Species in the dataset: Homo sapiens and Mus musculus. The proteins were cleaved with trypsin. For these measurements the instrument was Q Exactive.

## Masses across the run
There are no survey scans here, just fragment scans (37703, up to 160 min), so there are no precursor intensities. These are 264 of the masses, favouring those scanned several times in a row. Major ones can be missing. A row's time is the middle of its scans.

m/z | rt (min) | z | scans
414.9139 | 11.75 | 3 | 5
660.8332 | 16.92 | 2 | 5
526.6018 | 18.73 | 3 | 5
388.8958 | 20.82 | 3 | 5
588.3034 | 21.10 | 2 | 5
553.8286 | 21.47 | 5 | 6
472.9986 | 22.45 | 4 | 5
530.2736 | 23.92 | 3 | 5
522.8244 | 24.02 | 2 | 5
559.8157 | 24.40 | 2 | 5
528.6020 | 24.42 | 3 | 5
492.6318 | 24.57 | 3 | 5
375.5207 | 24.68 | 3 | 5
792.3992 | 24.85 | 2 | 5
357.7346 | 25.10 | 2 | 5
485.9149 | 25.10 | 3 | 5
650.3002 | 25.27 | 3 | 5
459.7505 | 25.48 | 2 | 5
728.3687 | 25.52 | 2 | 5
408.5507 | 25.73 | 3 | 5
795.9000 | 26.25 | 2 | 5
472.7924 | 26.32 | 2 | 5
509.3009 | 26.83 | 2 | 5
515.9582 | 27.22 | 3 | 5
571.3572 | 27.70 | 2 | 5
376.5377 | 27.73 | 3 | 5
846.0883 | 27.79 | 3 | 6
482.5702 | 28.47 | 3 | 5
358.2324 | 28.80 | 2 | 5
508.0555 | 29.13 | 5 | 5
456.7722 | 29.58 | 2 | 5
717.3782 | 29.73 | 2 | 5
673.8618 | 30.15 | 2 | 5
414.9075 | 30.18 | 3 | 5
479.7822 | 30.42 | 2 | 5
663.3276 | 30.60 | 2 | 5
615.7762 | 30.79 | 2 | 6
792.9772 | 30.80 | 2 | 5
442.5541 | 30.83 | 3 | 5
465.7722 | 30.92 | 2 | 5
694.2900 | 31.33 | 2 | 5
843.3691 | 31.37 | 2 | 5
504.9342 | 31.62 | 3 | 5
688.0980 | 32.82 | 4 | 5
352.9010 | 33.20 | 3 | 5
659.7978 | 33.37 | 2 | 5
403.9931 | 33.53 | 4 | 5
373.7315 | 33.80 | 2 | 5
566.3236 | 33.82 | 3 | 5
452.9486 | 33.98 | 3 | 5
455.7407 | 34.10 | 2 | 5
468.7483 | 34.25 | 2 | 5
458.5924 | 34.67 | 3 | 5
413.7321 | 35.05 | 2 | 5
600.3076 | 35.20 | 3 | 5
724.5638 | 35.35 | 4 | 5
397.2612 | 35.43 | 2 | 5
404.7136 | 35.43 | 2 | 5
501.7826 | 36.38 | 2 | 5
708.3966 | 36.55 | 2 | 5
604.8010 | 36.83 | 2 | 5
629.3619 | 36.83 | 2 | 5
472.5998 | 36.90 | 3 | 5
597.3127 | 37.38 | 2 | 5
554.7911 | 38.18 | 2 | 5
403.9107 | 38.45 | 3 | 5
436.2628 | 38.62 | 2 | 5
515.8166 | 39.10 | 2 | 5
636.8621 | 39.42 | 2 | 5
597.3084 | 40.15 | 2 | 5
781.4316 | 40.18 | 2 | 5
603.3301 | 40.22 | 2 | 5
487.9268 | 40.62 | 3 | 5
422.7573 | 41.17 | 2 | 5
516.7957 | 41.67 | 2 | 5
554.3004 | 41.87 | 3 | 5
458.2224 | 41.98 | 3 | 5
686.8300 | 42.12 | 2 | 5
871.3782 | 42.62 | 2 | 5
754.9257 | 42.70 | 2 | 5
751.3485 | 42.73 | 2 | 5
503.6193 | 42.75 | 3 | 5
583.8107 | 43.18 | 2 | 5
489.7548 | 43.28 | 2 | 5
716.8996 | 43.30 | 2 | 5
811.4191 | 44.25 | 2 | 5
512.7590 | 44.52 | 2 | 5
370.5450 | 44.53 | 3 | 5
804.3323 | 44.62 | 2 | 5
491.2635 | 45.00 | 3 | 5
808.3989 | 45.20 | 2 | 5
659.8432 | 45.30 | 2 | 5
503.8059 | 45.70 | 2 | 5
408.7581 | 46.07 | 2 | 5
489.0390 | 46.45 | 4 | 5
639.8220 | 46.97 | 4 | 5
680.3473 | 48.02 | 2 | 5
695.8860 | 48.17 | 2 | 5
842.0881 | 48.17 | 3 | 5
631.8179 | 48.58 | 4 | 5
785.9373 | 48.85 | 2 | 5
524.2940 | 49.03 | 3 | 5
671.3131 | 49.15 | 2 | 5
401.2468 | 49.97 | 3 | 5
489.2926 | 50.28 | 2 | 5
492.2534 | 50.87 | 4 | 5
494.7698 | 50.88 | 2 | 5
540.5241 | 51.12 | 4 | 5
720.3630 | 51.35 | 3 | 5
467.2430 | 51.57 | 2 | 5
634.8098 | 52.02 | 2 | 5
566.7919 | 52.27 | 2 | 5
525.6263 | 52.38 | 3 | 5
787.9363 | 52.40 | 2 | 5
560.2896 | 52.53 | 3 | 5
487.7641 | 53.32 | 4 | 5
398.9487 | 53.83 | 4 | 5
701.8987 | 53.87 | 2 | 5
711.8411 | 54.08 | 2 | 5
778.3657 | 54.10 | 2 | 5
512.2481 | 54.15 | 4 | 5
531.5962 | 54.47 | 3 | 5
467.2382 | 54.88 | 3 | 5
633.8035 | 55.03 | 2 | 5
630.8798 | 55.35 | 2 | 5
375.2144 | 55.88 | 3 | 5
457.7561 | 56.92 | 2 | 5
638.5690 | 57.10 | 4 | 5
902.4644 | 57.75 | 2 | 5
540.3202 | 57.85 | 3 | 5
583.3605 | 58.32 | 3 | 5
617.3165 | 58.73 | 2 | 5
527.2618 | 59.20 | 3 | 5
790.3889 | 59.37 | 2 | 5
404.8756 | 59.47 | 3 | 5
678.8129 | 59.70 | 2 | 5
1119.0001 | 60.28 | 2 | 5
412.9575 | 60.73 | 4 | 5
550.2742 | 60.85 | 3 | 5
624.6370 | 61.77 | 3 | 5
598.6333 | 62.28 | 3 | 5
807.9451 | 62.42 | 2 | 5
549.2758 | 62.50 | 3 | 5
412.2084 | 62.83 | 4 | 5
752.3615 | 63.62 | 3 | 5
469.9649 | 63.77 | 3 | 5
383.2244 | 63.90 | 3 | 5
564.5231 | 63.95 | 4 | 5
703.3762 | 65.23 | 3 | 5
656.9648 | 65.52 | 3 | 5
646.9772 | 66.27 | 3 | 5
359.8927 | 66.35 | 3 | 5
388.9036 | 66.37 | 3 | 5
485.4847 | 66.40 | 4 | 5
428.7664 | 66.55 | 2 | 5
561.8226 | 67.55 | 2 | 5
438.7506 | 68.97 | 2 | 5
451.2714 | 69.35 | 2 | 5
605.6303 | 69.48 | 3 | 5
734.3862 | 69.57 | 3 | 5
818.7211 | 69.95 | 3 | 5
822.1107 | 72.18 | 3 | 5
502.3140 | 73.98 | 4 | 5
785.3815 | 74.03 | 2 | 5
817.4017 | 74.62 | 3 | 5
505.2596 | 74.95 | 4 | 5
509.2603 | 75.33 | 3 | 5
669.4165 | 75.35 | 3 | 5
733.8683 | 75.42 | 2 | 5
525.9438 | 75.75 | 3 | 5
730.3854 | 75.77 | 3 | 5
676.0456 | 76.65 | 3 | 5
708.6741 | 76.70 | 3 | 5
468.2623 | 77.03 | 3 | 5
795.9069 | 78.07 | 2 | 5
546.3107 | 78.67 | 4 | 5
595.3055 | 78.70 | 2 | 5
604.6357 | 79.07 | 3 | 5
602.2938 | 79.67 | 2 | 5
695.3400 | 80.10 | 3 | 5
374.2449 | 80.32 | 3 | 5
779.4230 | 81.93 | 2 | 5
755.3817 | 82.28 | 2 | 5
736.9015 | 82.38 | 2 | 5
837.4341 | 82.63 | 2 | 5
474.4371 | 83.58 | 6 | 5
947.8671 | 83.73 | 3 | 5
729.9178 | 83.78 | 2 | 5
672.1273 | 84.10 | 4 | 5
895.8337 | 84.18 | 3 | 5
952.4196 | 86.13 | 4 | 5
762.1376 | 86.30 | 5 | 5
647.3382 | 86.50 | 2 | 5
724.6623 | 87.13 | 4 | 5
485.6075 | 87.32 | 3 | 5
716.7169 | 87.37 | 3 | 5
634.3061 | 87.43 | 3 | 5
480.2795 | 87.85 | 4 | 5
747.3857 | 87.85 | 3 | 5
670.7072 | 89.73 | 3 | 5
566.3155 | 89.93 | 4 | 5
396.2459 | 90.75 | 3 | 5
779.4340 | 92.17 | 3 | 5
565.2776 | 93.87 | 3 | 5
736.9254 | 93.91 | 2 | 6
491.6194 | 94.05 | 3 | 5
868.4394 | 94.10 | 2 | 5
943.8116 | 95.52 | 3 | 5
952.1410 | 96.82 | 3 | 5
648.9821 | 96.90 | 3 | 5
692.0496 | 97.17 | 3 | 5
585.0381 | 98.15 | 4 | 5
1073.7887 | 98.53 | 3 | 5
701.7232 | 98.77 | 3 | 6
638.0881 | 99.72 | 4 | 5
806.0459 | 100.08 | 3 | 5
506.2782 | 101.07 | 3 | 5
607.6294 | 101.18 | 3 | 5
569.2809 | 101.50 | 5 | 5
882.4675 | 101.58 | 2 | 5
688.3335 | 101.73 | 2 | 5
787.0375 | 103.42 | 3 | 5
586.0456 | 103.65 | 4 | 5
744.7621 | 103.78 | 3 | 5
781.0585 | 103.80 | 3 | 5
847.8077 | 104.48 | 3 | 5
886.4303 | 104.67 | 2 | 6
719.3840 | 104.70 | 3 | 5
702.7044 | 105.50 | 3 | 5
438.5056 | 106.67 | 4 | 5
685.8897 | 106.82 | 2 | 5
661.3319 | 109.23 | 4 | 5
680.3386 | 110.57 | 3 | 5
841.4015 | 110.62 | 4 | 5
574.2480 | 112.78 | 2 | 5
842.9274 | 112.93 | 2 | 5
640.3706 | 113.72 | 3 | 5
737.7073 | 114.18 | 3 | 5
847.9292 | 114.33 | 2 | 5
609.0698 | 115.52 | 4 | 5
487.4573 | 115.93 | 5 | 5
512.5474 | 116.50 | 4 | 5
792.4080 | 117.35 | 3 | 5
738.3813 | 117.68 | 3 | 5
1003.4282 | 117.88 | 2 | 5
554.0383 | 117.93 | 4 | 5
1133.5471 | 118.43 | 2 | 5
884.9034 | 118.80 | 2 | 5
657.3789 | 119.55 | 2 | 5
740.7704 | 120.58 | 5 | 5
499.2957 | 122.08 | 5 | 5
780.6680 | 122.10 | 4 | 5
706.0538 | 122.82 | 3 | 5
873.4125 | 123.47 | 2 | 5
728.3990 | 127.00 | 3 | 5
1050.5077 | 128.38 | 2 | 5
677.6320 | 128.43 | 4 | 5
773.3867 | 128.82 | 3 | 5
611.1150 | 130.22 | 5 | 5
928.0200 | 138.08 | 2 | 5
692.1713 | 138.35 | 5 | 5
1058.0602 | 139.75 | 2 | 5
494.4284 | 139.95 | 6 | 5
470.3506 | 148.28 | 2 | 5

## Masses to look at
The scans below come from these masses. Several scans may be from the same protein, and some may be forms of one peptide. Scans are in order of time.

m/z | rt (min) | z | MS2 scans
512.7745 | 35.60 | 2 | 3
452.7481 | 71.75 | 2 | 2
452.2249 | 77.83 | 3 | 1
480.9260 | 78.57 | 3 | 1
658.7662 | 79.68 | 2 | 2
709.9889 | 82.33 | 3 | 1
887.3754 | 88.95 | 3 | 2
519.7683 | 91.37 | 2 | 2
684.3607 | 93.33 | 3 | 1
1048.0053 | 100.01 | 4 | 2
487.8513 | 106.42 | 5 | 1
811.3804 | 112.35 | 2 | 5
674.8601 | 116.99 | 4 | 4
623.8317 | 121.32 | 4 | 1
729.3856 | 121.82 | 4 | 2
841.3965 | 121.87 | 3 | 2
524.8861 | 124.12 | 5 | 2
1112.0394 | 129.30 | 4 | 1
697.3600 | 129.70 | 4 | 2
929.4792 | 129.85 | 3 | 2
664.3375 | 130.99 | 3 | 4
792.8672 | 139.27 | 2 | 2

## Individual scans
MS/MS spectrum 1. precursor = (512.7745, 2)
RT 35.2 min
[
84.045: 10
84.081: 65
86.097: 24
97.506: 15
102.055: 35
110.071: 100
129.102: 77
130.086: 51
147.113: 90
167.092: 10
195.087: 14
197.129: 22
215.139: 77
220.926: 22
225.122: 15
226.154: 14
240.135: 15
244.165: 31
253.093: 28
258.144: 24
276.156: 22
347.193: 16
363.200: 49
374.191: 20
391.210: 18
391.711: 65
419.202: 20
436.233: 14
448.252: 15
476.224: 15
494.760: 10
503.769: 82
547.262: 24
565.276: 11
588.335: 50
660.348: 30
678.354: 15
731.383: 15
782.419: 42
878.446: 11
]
Peptide call: ELGHGALAEK
Assignment confidence: 99%
Source protein: Polyribonucleotide nucleotidyltransferase 1, mitochondrial (PNPT1, Q8TCS8)
Annotated peaks:
ion	m/z
Imm-E-H2O	84.045
Imm-K-NH3	84.081
Imm-L/I	86.097
a1	102.055
Imm-H	110.071
y1-H2O	129.102
y1-NH3	130.086
y1	147.113
internal-GH-CO	167.092
internal-GH	195.087
a2	215.139
b2-H2O	225.122
y2-H2O	258.144
y2	276.156
y3	347.193
y7 2+	363.200
y8 2+	391.711
b4-H2O	419.202
y9 2+	448.252
b5-H2O	476.224
prec-H2O 2+	503.769
b6-H2O	547.262
b6	565.276
y6	588.335
b7-H2O	660.348
b7	678.354
b8-H2O	731.383
y8	782.419
b9	878.446

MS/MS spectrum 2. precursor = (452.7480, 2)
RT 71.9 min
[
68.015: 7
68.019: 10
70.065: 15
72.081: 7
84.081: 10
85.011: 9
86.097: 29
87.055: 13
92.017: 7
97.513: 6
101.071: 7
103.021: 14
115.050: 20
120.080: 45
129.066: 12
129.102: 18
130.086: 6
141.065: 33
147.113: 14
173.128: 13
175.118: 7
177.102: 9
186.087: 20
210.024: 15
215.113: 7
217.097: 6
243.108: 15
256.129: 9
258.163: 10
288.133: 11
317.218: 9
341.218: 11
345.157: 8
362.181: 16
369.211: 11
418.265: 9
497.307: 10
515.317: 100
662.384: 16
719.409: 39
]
Peptide call: GGAGFPTGLK
Assignment confidence: 99%
Source protein: NADH dehydrogenase [ubiquinone] flavoprotein 1, mitochondrial (NDUFV1, P49821)
Annotated peaks:
ion	m/z
Imm-P	70.065
Imm-K-NH3	84.081
Imm-L/I	86.097
a2	87.055
internal-GA-CO	101.071
b2	115.050
Imm-F	120.080
internal-GA	129.066
y1-H2O	129.102
y1-NH3	130.086
y1	147.113
b3	186.087
a4	215.113
b4	243.108
internal-PTG	256.129
y5 2+	258.163
y3	317.218
internal-PTGL	369.211
y4	418.265
y5-H2O	497.307
y5	515.317
y6	662.384
y7	719.409

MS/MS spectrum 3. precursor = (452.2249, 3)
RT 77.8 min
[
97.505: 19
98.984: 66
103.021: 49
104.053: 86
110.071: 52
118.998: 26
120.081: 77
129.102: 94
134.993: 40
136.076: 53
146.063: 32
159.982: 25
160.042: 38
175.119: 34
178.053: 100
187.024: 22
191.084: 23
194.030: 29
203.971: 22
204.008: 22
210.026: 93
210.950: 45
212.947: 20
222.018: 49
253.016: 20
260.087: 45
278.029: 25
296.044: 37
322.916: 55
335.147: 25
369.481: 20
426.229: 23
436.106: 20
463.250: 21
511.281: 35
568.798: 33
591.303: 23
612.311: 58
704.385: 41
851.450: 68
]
Peptide call: MSDGLFLQKC[+57.0215]R
Assignment confidence: 99%
Source protein: Isocitrate dehydrogenase [NAD] subunit alpha, mitochondrial (IDH3A, P50213)
Annotated peaks:
ion	m/z
Imm-M	104.053
Imm-F	120.081
y1	175.119
a2	191.084
internal-SDG	260.087
y2	335.147
y6 2+	426.229
y3	463.250
y8 2+	511.281
y9 2+	568.798
y4	591.303
y10 2+	612.311
y5	704.385
y6	851.450

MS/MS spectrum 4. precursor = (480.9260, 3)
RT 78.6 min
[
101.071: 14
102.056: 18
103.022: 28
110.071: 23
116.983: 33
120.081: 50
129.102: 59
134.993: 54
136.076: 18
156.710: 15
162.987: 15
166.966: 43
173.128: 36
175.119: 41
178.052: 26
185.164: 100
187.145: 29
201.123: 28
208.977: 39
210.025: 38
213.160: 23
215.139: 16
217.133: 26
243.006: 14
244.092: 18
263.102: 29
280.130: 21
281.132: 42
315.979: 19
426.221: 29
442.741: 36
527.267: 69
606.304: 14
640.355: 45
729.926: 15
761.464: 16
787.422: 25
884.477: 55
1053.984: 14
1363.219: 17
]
Peptide call: LVQDTPFLTGHGR
Assignment confidence: 99%
Source protein: Caspase recruitment domain-containing protein 19 (CARD19, Q96LW7)
Annotated peaks:
ion	m/z
Imm-Q	101.071
Imm-H	110.071
Imm-F	120.081
y1	175.119
a2	185.164
internal-LT-CO	187.145
b2	213.160
internal-LT	215.139
internal-QD	244.092
y4	426.221
y8 2+	442.741
y5	527.267
y6	640.355
y7	787.422
y8	884.477

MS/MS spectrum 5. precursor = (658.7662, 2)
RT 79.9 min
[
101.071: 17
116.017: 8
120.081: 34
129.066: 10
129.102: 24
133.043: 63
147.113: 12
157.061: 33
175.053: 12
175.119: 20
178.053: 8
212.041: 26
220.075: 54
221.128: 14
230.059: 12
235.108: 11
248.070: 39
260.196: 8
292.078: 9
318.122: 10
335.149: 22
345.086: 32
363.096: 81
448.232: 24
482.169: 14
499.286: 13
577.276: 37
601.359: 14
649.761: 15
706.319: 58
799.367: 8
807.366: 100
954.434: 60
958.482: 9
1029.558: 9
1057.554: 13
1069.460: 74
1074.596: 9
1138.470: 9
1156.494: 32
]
Peptide call: C[+57.0215]SDFTEEIC[+57.0215]R
Assignment confidence: 99%
Source protein: Isocitrate dehydrogenase [NAD] subunit alpha, mitochondrial (IDH3A, P50213)
Annotated peaks:
ion	m/z
Imm-F	120.081
a1	133.043
y1	175.119
a2	220.075
b2-H2O	230.059
b2	248.070
y2-NH3	318.122
y2	335.149
b3-H2O	345.086
b3	363.096
y3	448.232
y4	577.276
prec-H2O 2+	649.761
y5	706.319
y6	807.366
y7	954.434
y8	1069.460
y9	1156.494

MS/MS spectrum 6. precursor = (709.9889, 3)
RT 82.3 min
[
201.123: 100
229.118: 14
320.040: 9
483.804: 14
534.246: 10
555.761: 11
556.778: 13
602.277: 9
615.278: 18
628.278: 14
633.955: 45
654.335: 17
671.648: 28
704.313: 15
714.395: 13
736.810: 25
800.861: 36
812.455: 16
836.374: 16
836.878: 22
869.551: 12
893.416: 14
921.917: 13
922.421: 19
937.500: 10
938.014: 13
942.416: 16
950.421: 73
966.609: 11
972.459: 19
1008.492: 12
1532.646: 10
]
Peptide call: DLGGNAKC[+57.0215]SDFTEEIC[+57.0215]RR
Assignment confidence: 90%
Source protein: Isocitrate dehydrogenase [NAD] subunit alpha, mitochondrial (IDH3A, P50213)
Annotated peaks:
ion	m/z
a2	201.123
b2	229.118
y8 2+	555.761
y17 3+	671.648
prec-NH3 3+	704.313
y11 2+	736.810
y12 2+	800.861
y13 2+	836.374
y13 2+ M+1	836.878
y14 2+	893.416
y15 2+	921.917
y15 2+ M+1	922.421
y16 2+	950.421

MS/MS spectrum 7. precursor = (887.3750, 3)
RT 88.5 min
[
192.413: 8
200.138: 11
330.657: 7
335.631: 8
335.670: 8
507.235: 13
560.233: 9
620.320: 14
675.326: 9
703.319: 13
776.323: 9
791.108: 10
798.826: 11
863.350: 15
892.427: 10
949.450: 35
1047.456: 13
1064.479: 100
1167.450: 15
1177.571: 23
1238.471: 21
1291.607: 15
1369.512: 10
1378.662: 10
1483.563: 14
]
Peptide call: SC[+57.0215]REGIC[+57.0215]GSC[+57.0215]AMNIN[+0.9840]GGNTLAC[+57.0215]TR
Assignment confidence: 90%
Source protein: Succinate dehydrogenase [ubiquinone] iron-sulfur subunit, mitochondrial (SDHB, P21912)
Annotated peaks:
ion	m/z
y4	507.235
y5	620.320
a6	675.326
b6	703.319
b14 2+	798.826
b7	863.350
y8	892.427
y9	949.450
y10-NH3	1047.456
y10	1064.479
y11	1177.571
b11	1238.471
y12	1291.607
b12	1369.512
b13	1483.563

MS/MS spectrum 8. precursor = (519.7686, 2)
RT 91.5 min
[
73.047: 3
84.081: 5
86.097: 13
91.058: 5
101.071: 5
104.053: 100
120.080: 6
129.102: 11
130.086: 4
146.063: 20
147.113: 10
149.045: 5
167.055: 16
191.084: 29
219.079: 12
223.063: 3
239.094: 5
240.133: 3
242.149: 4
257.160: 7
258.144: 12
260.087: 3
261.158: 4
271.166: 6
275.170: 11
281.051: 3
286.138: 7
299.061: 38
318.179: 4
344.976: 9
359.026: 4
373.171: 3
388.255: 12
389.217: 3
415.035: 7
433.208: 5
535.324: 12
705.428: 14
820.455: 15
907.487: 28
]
Relative to scan 3, the neutral mass is about 316.13 Da lighter. Shifted by that mass: scan 3's y4 to 275.170 (y2 here), y5 to 388.255 (y3 here), y6 to 535.324 (y4 here).
Peptide call: MSDGLFLQK
Assignment confidence: 99%
Source protein: Isocitrate dehydrogenase [NAD] subunit alpha, mitochondrial (IDH3A, P50213)
Annotated peaks:
ion	m/z
Imm-K-NH3	84.081
Imm-L/I	86.097
Imm-Q	101.071
Imm-M	104.053
Imm-F	120.080
y1-H2O	129.102
y1-NH3	130.086
y1	147.113
a2	191.084
b2	219.079
internal-LQ	242.149
y2-H2O	257.160
y2-NH3	258.144
internal-SDG	260.087
internal-LF	261.158
y2	275.170
internal-DGL	286.138
internal-GLF	318.179
internal-SDGL	373.171
y3	388.255
internal-FLQ	389.217
internal-DGLF	433.208
y4	535.324
y6	705.428
y7	820.455
y8	907.487

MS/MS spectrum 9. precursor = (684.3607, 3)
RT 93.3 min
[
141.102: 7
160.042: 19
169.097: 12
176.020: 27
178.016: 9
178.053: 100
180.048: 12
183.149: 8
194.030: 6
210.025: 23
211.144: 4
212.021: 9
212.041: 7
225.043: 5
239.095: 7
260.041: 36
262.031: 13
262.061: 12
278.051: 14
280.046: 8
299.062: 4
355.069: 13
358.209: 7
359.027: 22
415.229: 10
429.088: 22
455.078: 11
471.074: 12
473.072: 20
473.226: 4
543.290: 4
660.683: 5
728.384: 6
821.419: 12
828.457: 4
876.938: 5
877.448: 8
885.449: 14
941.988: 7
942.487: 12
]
Peptide call: APIQWEERNVTAIQGPGGK
Assignment confidence: 90%
Source protein: Isocitrate dehydrogenase [NAD] subunit alpha, mitochondrial (IDH3A, P50213)
Annotated peaks:
ion	m/z
a2	141.102
b2	169.097
y4	358.209
y5	415.229
y6	543.290
y18 3+	660.683
y14 2+	728.384
y15 2+	821.419
y9	828.457
y16-NH3 2+	876.938
y16 2+	885.449
y17 2+	941.988
y17 2+ M+1	942.487

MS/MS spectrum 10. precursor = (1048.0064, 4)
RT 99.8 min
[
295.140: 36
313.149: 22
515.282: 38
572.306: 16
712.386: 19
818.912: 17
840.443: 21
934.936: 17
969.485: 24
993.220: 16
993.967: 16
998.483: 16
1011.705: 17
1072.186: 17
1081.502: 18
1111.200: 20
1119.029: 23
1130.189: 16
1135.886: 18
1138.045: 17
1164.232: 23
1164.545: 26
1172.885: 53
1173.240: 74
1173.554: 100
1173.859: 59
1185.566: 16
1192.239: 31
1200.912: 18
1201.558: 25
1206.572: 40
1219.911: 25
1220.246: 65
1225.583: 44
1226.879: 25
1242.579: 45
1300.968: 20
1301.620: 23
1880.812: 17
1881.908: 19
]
Peptide call: LYQGHLQEESGPPPESMPKMPPRTPAEASSTGQTGPQSAL
Assignment confidence: 90%
Source protein: Small ribosomal subunit protein mS40 (MRPS18B, Q9Y676)
Annotated peaks:
ion	m/z
internal-PQS-H2O	295.140
internal-PQS	313.149
y5	515.282
y6	572.306
b6	712.386
b7	840.443
b8	969.485
b9-NH3	1081.502
b31 3+	1111.200
b20 2+	1119.029
b32 3+	1130.189
b33 3+	1172.885
b10	1185.566
b34 3+	1206.572
b35 3+	1225.583
b11	1242.579

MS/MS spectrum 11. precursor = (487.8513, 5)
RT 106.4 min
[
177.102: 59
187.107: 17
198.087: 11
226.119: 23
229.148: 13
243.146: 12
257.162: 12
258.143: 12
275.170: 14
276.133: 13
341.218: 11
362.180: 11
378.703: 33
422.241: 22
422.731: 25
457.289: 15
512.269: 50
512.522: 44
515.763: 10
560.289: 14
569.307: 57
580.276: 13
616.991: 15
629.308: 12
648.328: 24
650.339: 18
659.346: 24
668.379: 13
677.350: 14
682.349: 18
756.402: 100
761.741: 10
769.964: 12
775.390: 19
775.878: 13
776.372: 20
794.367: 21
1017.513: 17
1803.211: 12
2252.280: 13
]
Peptide call: GGAGFPTGLKWSFMNKPSDGRPK
Assignment confidence: 90%
Source protein: NADH dehydrogenase [ubiquinone] flavoprotein 1, mitochondrial (NDUFV1, P49821)
Annotated peaks:
ion	m/z
y4 2+	229.148
internal-AGF	276.133
y7 2+	378.703
y4	457.289
y17 3+	650.339
y6	659.346
y12 2+	682.349
y7	756.402
y13 2+	775.390
b15 2+	776.372
Likely co-fragmented peptide: GSATKDFSVFFQK, 3+, precursor 487.92. Ions: y2 275.170, y3 422.241, y4 569.307, y5 668.379, b8 794.367

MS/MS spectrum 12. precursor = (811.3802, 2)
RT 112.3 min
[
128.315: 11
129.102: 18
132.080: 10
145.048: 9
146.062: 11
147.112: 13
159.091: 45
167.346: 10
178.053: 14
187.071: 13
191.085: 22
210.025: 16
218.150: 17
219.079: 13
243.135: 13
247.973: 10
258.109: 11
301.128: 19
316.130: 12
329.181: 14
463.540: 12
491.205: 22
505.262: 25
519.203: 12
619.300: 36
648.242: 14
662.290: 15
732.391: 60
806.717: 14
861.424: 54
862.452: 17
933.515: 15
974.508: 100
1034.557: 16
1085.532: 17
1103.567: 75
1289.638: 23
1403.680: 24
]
Peptide call: MSGGWELELNGTEAK
Assignment confidence: 99%
Source protein: Complement component 1 Q subcomponent-binding protein, mitochondrial (C1QBP, Q07021)
Annotated peaks:
ion	m/z
y1-H2O	129.102
y1	147.112
Imm-W	159.091
a2	191.085
y2	218.150
b2	219.079
internal-EL	243.135
internal-GGW	301.128
internal-WE	316.130
y3-H2O	329.181
a5	491.205
y5	505.262
b5	519.203
y6	619.300
b6	648.242
y7	732.391
y8	861.424
y9	974.508
y10-H2O	1085.532
y10	1103.567
y11	1289.638
y13	1403.680

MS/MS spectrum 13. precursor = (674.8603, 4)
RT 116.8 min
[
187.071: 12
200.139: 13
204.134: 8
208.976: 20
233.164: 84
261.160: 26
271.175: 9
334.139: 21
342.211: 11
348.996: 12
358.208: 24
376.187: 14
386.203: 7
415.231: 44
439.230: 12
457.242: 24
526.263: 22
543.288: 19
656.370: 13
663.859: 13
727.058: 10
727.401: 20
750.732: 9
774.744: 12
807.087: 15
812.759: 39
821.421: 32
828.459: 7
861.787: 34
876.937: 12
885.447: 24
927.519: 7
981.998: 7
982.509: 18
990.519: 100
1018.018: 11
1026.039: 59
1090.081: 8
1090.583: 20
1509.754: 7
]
Against scan 9, the neutral mass is about 645.35 Da heavier. The peaks in common include scan 9's y4, y5, y6, y9 and y15 2+.
Peptide call: IFDAAKAPIQWEERNVTAIQGPGGK
Assignment confidence: 99%
Source protein: Isocitrate dehydrogenase [NAD] subunit alpha, mitochondrial (IDH3A, P50213)
Annotated peaks:
ion	m/z
internal-DA	187.071
internal-AK	200.139
y2	204.134
a2	233.164
b2	261.160
internal-AAK	271.175
internal-FDA	334.139
internal-AAKA	342.211
y4	358.208
b3	376.187
internal-DAAK	386.203
y5	415.231
y6-NH3	526.263
y6	543.288
y7	656.370
y13 2+	663.859
y20 3+	727.058
y8	727.401
y21 3+	750.732
b22 3+	812.759
y15 2+	821.421
y9	828.459
y24 3+	861.787
b15-NH3 2+	876.937
b15 2+	885.447
b9	927.519
y18-NH3 2+	981.998
y18 2+	990.519
y19 2+	1026.039
y20 2+	1090.081
y20 2+ M+1	1090.583

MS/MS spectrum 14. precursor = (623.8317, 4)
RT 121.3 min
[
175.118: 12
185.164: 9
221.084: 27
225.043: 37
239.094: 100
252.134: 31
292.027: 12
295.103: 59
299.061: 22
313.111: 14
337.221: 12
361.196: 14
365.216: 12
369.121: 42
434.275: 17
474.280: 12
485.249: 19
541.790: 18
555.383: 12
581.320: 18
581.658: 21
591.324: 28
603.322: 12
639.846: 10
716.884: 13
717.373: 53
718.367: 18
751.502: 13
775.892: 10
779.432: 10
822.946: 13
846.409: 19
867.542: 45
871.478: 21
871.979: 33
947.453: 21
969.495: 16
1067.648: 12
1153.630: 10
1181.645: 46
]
Peptide call: IVHDYRQGIVPPGLTENELWR
Assignment confidence: 99%
Source protein: Sideroflexin-1 (SFXN1, Q9H9B4)
Annotated peaks:
ion	m/z
y1	175.118
a2	185.164
internal-PPG	252.134
y2	361.196
internal-PPGL	365.216
y3	474.280
b8 2+	485.249
b9 2+	541.790
b10 2+	591.324
y4	603.322
b11 2+	639.846
b13 2+	716.884
y5	717.373
y6	846.409
y7	947.453
b8	969.495
b10	1181.645

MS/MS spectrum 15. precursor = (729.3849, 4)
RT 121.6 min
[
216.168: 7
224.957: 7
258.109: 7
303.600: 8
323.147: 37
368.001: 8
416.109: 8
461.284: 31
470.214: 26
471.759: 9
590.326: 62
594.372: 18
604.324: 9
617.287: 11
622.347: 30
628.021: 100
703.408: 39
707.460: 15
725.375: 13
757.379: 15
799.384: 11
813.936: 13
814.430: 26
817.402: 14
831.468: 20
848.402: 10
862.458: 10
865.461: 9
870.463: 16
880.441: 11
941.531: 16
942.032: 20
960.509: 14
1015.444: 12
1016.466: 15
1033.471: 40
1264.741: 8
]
Peptide call: ANHFFTVTDPRNILLTNEQLESARK
Assignment confidence: 99%
Source protein: Sideroflexin-1 (SFXN1, Q9H9B4)
Annotated peaks:
ion	m/z
internal-EQ	258.109
b3	323.147
y4	461.284
b4	470.214
y8-H2O 2+	471.759
y5	590.326
internal-PRNIL	594.372
b5	617.287
y16 3+	628.021
y6	703.408
internal-PRNILL	707.460
b13 2+	757.379
b7-H2O	799.384
b7	817.402
y7	831.468
b15 2+	870.463
y16 2+	941.531
y16 2+ M+1	942.032
y8	960.509
b9	1033.471

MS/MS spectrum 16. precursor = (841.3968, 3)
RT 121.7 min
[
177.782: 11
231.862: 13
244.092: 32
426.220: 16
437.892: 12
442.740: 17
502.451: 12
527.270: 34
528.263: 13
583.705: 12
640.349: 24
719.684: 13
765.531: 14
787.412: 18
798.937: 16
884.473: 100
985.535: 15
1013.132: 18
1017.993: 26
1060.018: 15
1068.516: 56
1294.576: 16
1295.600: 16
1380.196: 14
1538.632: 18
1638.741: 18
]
Relative to scan 4, this peptide measures about 1081.41 Da heavier. Shared peaks include scan 4's y4, y5, y6, y7, y8 and y8 2+. Moved by the same mass: scan 4's b2 to 1294.576 (b10 here).
Peptide call: [+42.0106]-TDQTYC[+57.0215]DRLVQDTPFLTGHGR
Assignment confidence: 99%
Source protein: Caspase recruitment domain-containing protein 19 (CARD19, Q96LW7)
Annotated peaks:
ion	m/z
internal-DQ	244.092
y4	426.220
y8 2+	442.740
y5	527.270
y6	640.349
y7	787.412
y14 2+	798.937
y8	884.473
y9	985.535
y17 2+	1017.993
y18-NH3 2+	1060.018
y18 2+	1068.516
b10	1294.576

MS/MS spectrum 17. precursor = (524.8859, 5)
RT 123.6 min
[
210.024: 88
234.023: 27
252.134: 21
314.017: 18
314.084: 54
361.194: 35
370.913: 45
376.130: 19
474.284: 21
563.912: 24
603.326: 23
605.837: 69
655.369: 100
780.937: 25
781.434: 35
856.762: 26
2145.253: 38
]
Compared with scan 14, this peptide measures about 128.10 Da heavier. Shared peaks include that scan's y2, y3 and y4. Moved by the same mass, divided by the ion's charge: that scan's b9 2+ to 605.837 (b10 2+ here), b10 2+ to 655.369 (b11 2+ here), b13 2+ to 780.937 (b14 2+ here).
Peptide call: KIVHDYRQGIVPPGLTENELWR
Assignment confidence: 90%
Source protein: Sideroflexin-1 (SFXN1, Q9H9B4)
Annotated peaks:
ion	m/z
internal-PPG	252.134
y2	361.194
y3	474.284
y4	603.326
b10 2+	605.837
b11 2+	655.369
b14 2+	780.937
b14 2+ M+1	781.434

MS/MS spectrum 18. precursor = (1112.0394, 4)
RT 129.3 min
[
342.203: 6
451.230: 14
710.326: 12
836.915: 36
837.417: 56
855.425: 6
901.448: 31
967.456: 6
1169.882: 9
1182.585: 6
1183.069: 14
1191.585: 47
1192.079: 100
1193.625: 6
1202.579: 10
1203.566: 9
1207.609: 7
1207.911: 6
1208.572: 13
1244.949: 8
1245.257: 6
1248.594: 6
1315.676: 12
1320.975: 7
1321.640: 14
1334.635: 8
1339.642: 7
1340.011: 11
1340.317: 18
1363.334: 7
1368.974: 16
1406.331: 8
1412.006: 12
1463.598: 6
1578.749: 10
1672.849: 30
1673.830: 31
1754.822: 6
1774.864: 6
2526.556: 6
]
Peptide call: VIESGPDQLNDNEYTKFIPPNYHTPPYLTAEPEVTYHR
Assignment confidence: 60%
Source protein: [Pyruvate dehydrogenase [acetyl-transferring]]-phosphatase 1, mitochondrial (PDP1, Q9P0J1), if the peptide is right
Annotated peaks:
ion	m/z
b3	342.203
y7 2+	451.230
internal-PPNYHT	710.326
y14 2+	836.915
y14 2+ M+1	837.417
y7	901.448
b17-NH3 2+	967.456
y20-H2O 2+	1182.585
y20-NH3 2+	1183.069
y20 2+	1191.585
y20 2+ M+1	1192.079
y10	1202.579
y11	1315.676
y22 2+	1321.640
y34 3+	1339.642
y14	1672.849

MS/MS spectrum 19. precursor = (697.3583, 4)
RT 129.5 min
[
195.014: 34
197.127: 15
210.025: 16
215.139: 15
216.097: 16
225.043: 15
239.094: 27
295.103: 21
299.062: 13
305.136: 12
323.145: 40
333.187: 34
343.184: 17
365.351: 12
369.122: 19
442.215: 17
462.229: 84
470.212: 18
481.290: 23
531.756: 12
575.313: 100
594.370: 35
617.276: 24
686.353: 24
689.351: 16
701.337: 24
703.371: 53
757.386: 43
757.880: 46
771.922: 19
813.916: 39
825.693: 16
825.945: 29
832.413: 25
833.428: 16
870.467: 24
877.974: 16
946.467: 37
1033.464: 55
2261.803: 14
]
Against scan 15, the neutral mass is about 128.11 Da lighter. Shared peaks include that scan's b3, b4, b5, b9, b13 2+ and b15 2+. Shifted by that mass: that scan's y5 to 462.229 (y4 here), y6 to 575.313 (y5 here), y7 to 703.371 (y6 here), y8 to 832.413 (y7 here).
Peptide call: ANHFFTVTDPRNILLTNEQLESAR
Assignment confidence: 99%
Source protein: Sideroflexin-1 (SFXN1, Q9H9B4)
Annotated peaks:
ion	m/z
internal-LT-H2O	197.127
internal-LT	215.139
internal-TN	216.097
b3-H2O	305.136
b3	323.145
y3	333.187
y6-H2O 2+	343.184
a4	442.215
y4	462.229
b4	470.212
internal-PRNI	481.290
y5	575.313
internal-PRNIL	594.370
b5	617.276
y6	703.371
b13 2+	757.386
b13 2+ M+1	757.880
b14 2+	813.916
y7	832.413
b15 2+	870.467
b9	1033.464

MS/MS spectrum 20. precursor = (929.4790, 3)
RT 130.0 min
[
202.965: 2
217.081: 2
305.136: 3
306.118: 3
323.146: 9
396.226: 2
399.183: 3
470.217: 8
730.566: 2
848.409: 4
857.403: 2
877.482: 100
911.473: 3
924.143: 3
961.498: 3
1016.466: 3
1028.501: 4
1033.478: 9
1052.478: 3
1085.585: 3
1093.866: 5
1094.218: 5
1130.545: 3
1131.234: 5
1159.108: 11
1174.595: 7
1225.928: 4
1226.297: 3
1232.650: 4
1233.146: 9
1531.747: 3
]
The same neutral mass as scan 19, at another charge. The peaks in common include that scan's b3, b4 and b9.
Peptide call: ANHFFTVTDPRNILLTNEQLESAR
Assignment confidence: 60%
Source protein: Sideroflexin-1 (SFXN1, Q9H9B4), if the peptide is right
Annotated peaks:
ion	m/z
internal-TD	217.081
b3-H2O	305.136
b3-NH3	306.118
b3	323.146
b4	470.217
y15 2+	877.482
b9-NH3	1016.466
b9	1033.478
y19 2+	1085.585
b10	1130.545
y20 2+	1159.108
y21 2+	1232.650
y21 2+ M+1	1233.146

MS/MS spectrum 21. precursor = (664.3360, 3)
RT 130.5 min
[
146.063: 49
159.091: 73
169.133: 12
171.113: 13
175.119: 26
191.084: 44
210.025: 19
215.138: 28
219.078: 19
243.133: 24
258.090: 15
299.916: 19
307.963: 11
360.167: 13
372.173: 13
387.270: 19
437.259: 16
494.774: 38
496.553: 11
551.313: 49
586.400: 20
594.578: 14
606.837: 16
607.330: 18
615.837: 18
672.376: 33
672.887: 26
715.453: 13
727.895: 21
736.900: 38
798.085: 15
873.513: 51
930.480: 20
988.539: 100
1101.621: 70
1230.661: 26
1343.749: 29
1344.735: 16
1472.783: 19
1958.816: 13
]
Against scan 12, this peptide measures about 369.24 Da heavier. Recurring here: scan 12's b2. Shifted by that mass: that scan's y6 to 988.539 (y9 here), y7 to 1101.621 (y10 here), y8 to 1230.661 (y11 here), y9 to 1343.749 (y12 here), y10 to 1472.783 (y13 here).
Peptide call: MSGGWELELN[+0.9840]GTEAKLVR
Assignment confidence: 99%
Source protein: Complement component 1 Q subcomponent-binding protein, mitochondrial (C1QBP, Q07021)
Annotated peaks:
ion	m/z
Imm-W	159.091
y1	175.119
a2	191.084
internal-EL-CO	215.138
b2	219.078
internal-EL	243.133
b3-H2O	258.090
internal-ELE	372.173
y3	387.270
y8 2+	437.259
y9 2+	494.774
y10 2+	551.313
y5	586.400
y11-H2O 2+	606.837
y11-NH3 2+	607.330
y11 2+	615.837
y12 2+	672.376
y6	715.453
y13-H2O 2+	727.895
y13 2+	736.900
y8	873.513
y17 2+	930.480
y9	988.539
y10	1101.621
y11	1230.661
y12	1343.749
y13	1472.783

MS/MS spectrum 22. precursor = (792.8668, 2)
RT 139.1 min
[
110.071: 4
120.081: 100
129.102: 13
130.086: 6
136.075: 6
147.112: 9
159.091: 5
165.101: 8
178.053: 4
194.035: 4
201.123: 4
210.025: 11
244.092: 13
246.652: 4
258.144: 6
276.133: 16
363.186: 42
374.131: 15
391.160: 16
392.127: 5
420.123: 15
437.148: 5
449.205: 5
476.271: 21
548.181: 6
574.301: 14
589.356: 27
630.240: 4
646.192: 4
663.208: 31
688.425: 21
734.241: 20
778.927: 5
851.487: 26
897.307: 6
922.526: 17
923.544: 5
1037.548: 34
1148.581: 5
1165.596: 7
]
Peptide call: unknown

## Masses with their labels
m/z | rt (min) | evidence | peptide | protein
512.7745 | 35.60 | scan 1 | ELGHGALAEK | PNPT1
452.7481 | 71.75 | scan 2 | GGAGFPTGLK | NDUFV1
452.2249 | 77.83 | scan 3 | MSDGLFLQKC[+57.0215]R | IDH3A
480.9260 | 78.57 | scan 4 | LVQDTPFLTGHGR | CARD19
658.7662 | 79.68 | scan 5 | C[+57.0215]SDFTEEIC[+57.0215]R | IDH3A
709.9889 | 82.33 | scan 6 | DLGGNAKC[+57.0215]SDFTEEIC[+57.0215]RR | IDH3A
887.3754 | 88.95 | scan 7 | SC[+57.0215]REGIC[+57.0215]GSC[+57.0215]AMNIN[+0.9840]GGNTLAC[+57.0215]TR | SDHB
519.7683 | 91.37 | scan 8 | MSDGLFLQK | IDH3A
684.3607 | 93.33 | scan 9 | APIQWEERNVTAIQGPGGK | IDH3A
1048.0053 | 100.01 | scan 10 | LYQGHLQEESGPPPESMPKMPPRTPAEASSTGQTGPQSAL | MRPS18B
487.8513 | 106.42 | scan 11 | GGAGFPTGLKWSFMNKPSDGRPK | NDUFV1
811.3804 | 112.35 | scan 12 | MSGGWELELNGTEAK | C1QBP
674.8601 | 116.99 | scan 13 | IFDAAKAPIQWEERNVTAIQGPGGK | IDH3A
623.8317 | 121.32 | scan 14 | IVHDYRQGIVPPGLTENELWR | SFXN1
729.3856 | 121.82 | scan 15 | ANHFFTVTDPRNILLTNEQLESARK | SFXN1
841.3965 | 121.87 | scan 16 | [+42.0106]-TDQTYC[+57.0215]DRLVQDTPFLTGHGR | CARD19
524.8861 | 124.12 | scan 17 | KIVHDYRQGIVPPGLTENELWR | SFXN1
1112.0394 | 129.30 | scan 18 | VIESGPDQLNDNEYTKFIPPNYHTPPYLTAEPEVTYHR (uncertain) | PDP1, if the peptide is right
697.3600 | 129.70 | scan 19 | ANHFFTVTDPRNILLTNEQLESAR | SFXN1
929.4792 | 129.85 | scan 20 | ANHFFTVTDPRNILLTNEQLESAR (uncertain) | SFXN1, if the peptide is right
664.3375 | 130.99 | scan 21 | MSGGWELELN[+0.9840]GTEAKLVR | C1QBP
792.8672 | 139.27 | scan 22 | unknown | -

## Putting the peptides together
- Scans 2 and 11: 2 peptides of NADH dehydrogenase [ubiquinone] flavoprotein 1, mitochondrial (NDUFV1, P49821). These scans cover residues 89-111 of its 464 residues.
- Scans 3, 5, 6, 8, 9 and 13: 6 peptides of Isocitrate dehydrogenase [NAD] subunit alpha, mitochondrial (IDH3A, P50213). These scans cover residues 53-77, 206-216 and 344-361 of its 366 residues.
- Scans 4 and 16: 2 peptides of Caspase recruitment domain-containing protein 19 (CARD19, Q96LW7). These scans cover residues 2-22 of its 228 residues.
- Scans 12 and 21: 2 peptides of Complement component 1 Q subcomponent-binding protein, mitochondrial (C1QBP, Q07021). These scans cover residues 105-122 of its 282 residues.
- Scans 14, 15, 17 and 19: 4 peptides of Sideroflexin-1 (SFXN1, Q9H9B4). These scans cover residues 25-70 of its 322 residues. Scan 20 may belong here too.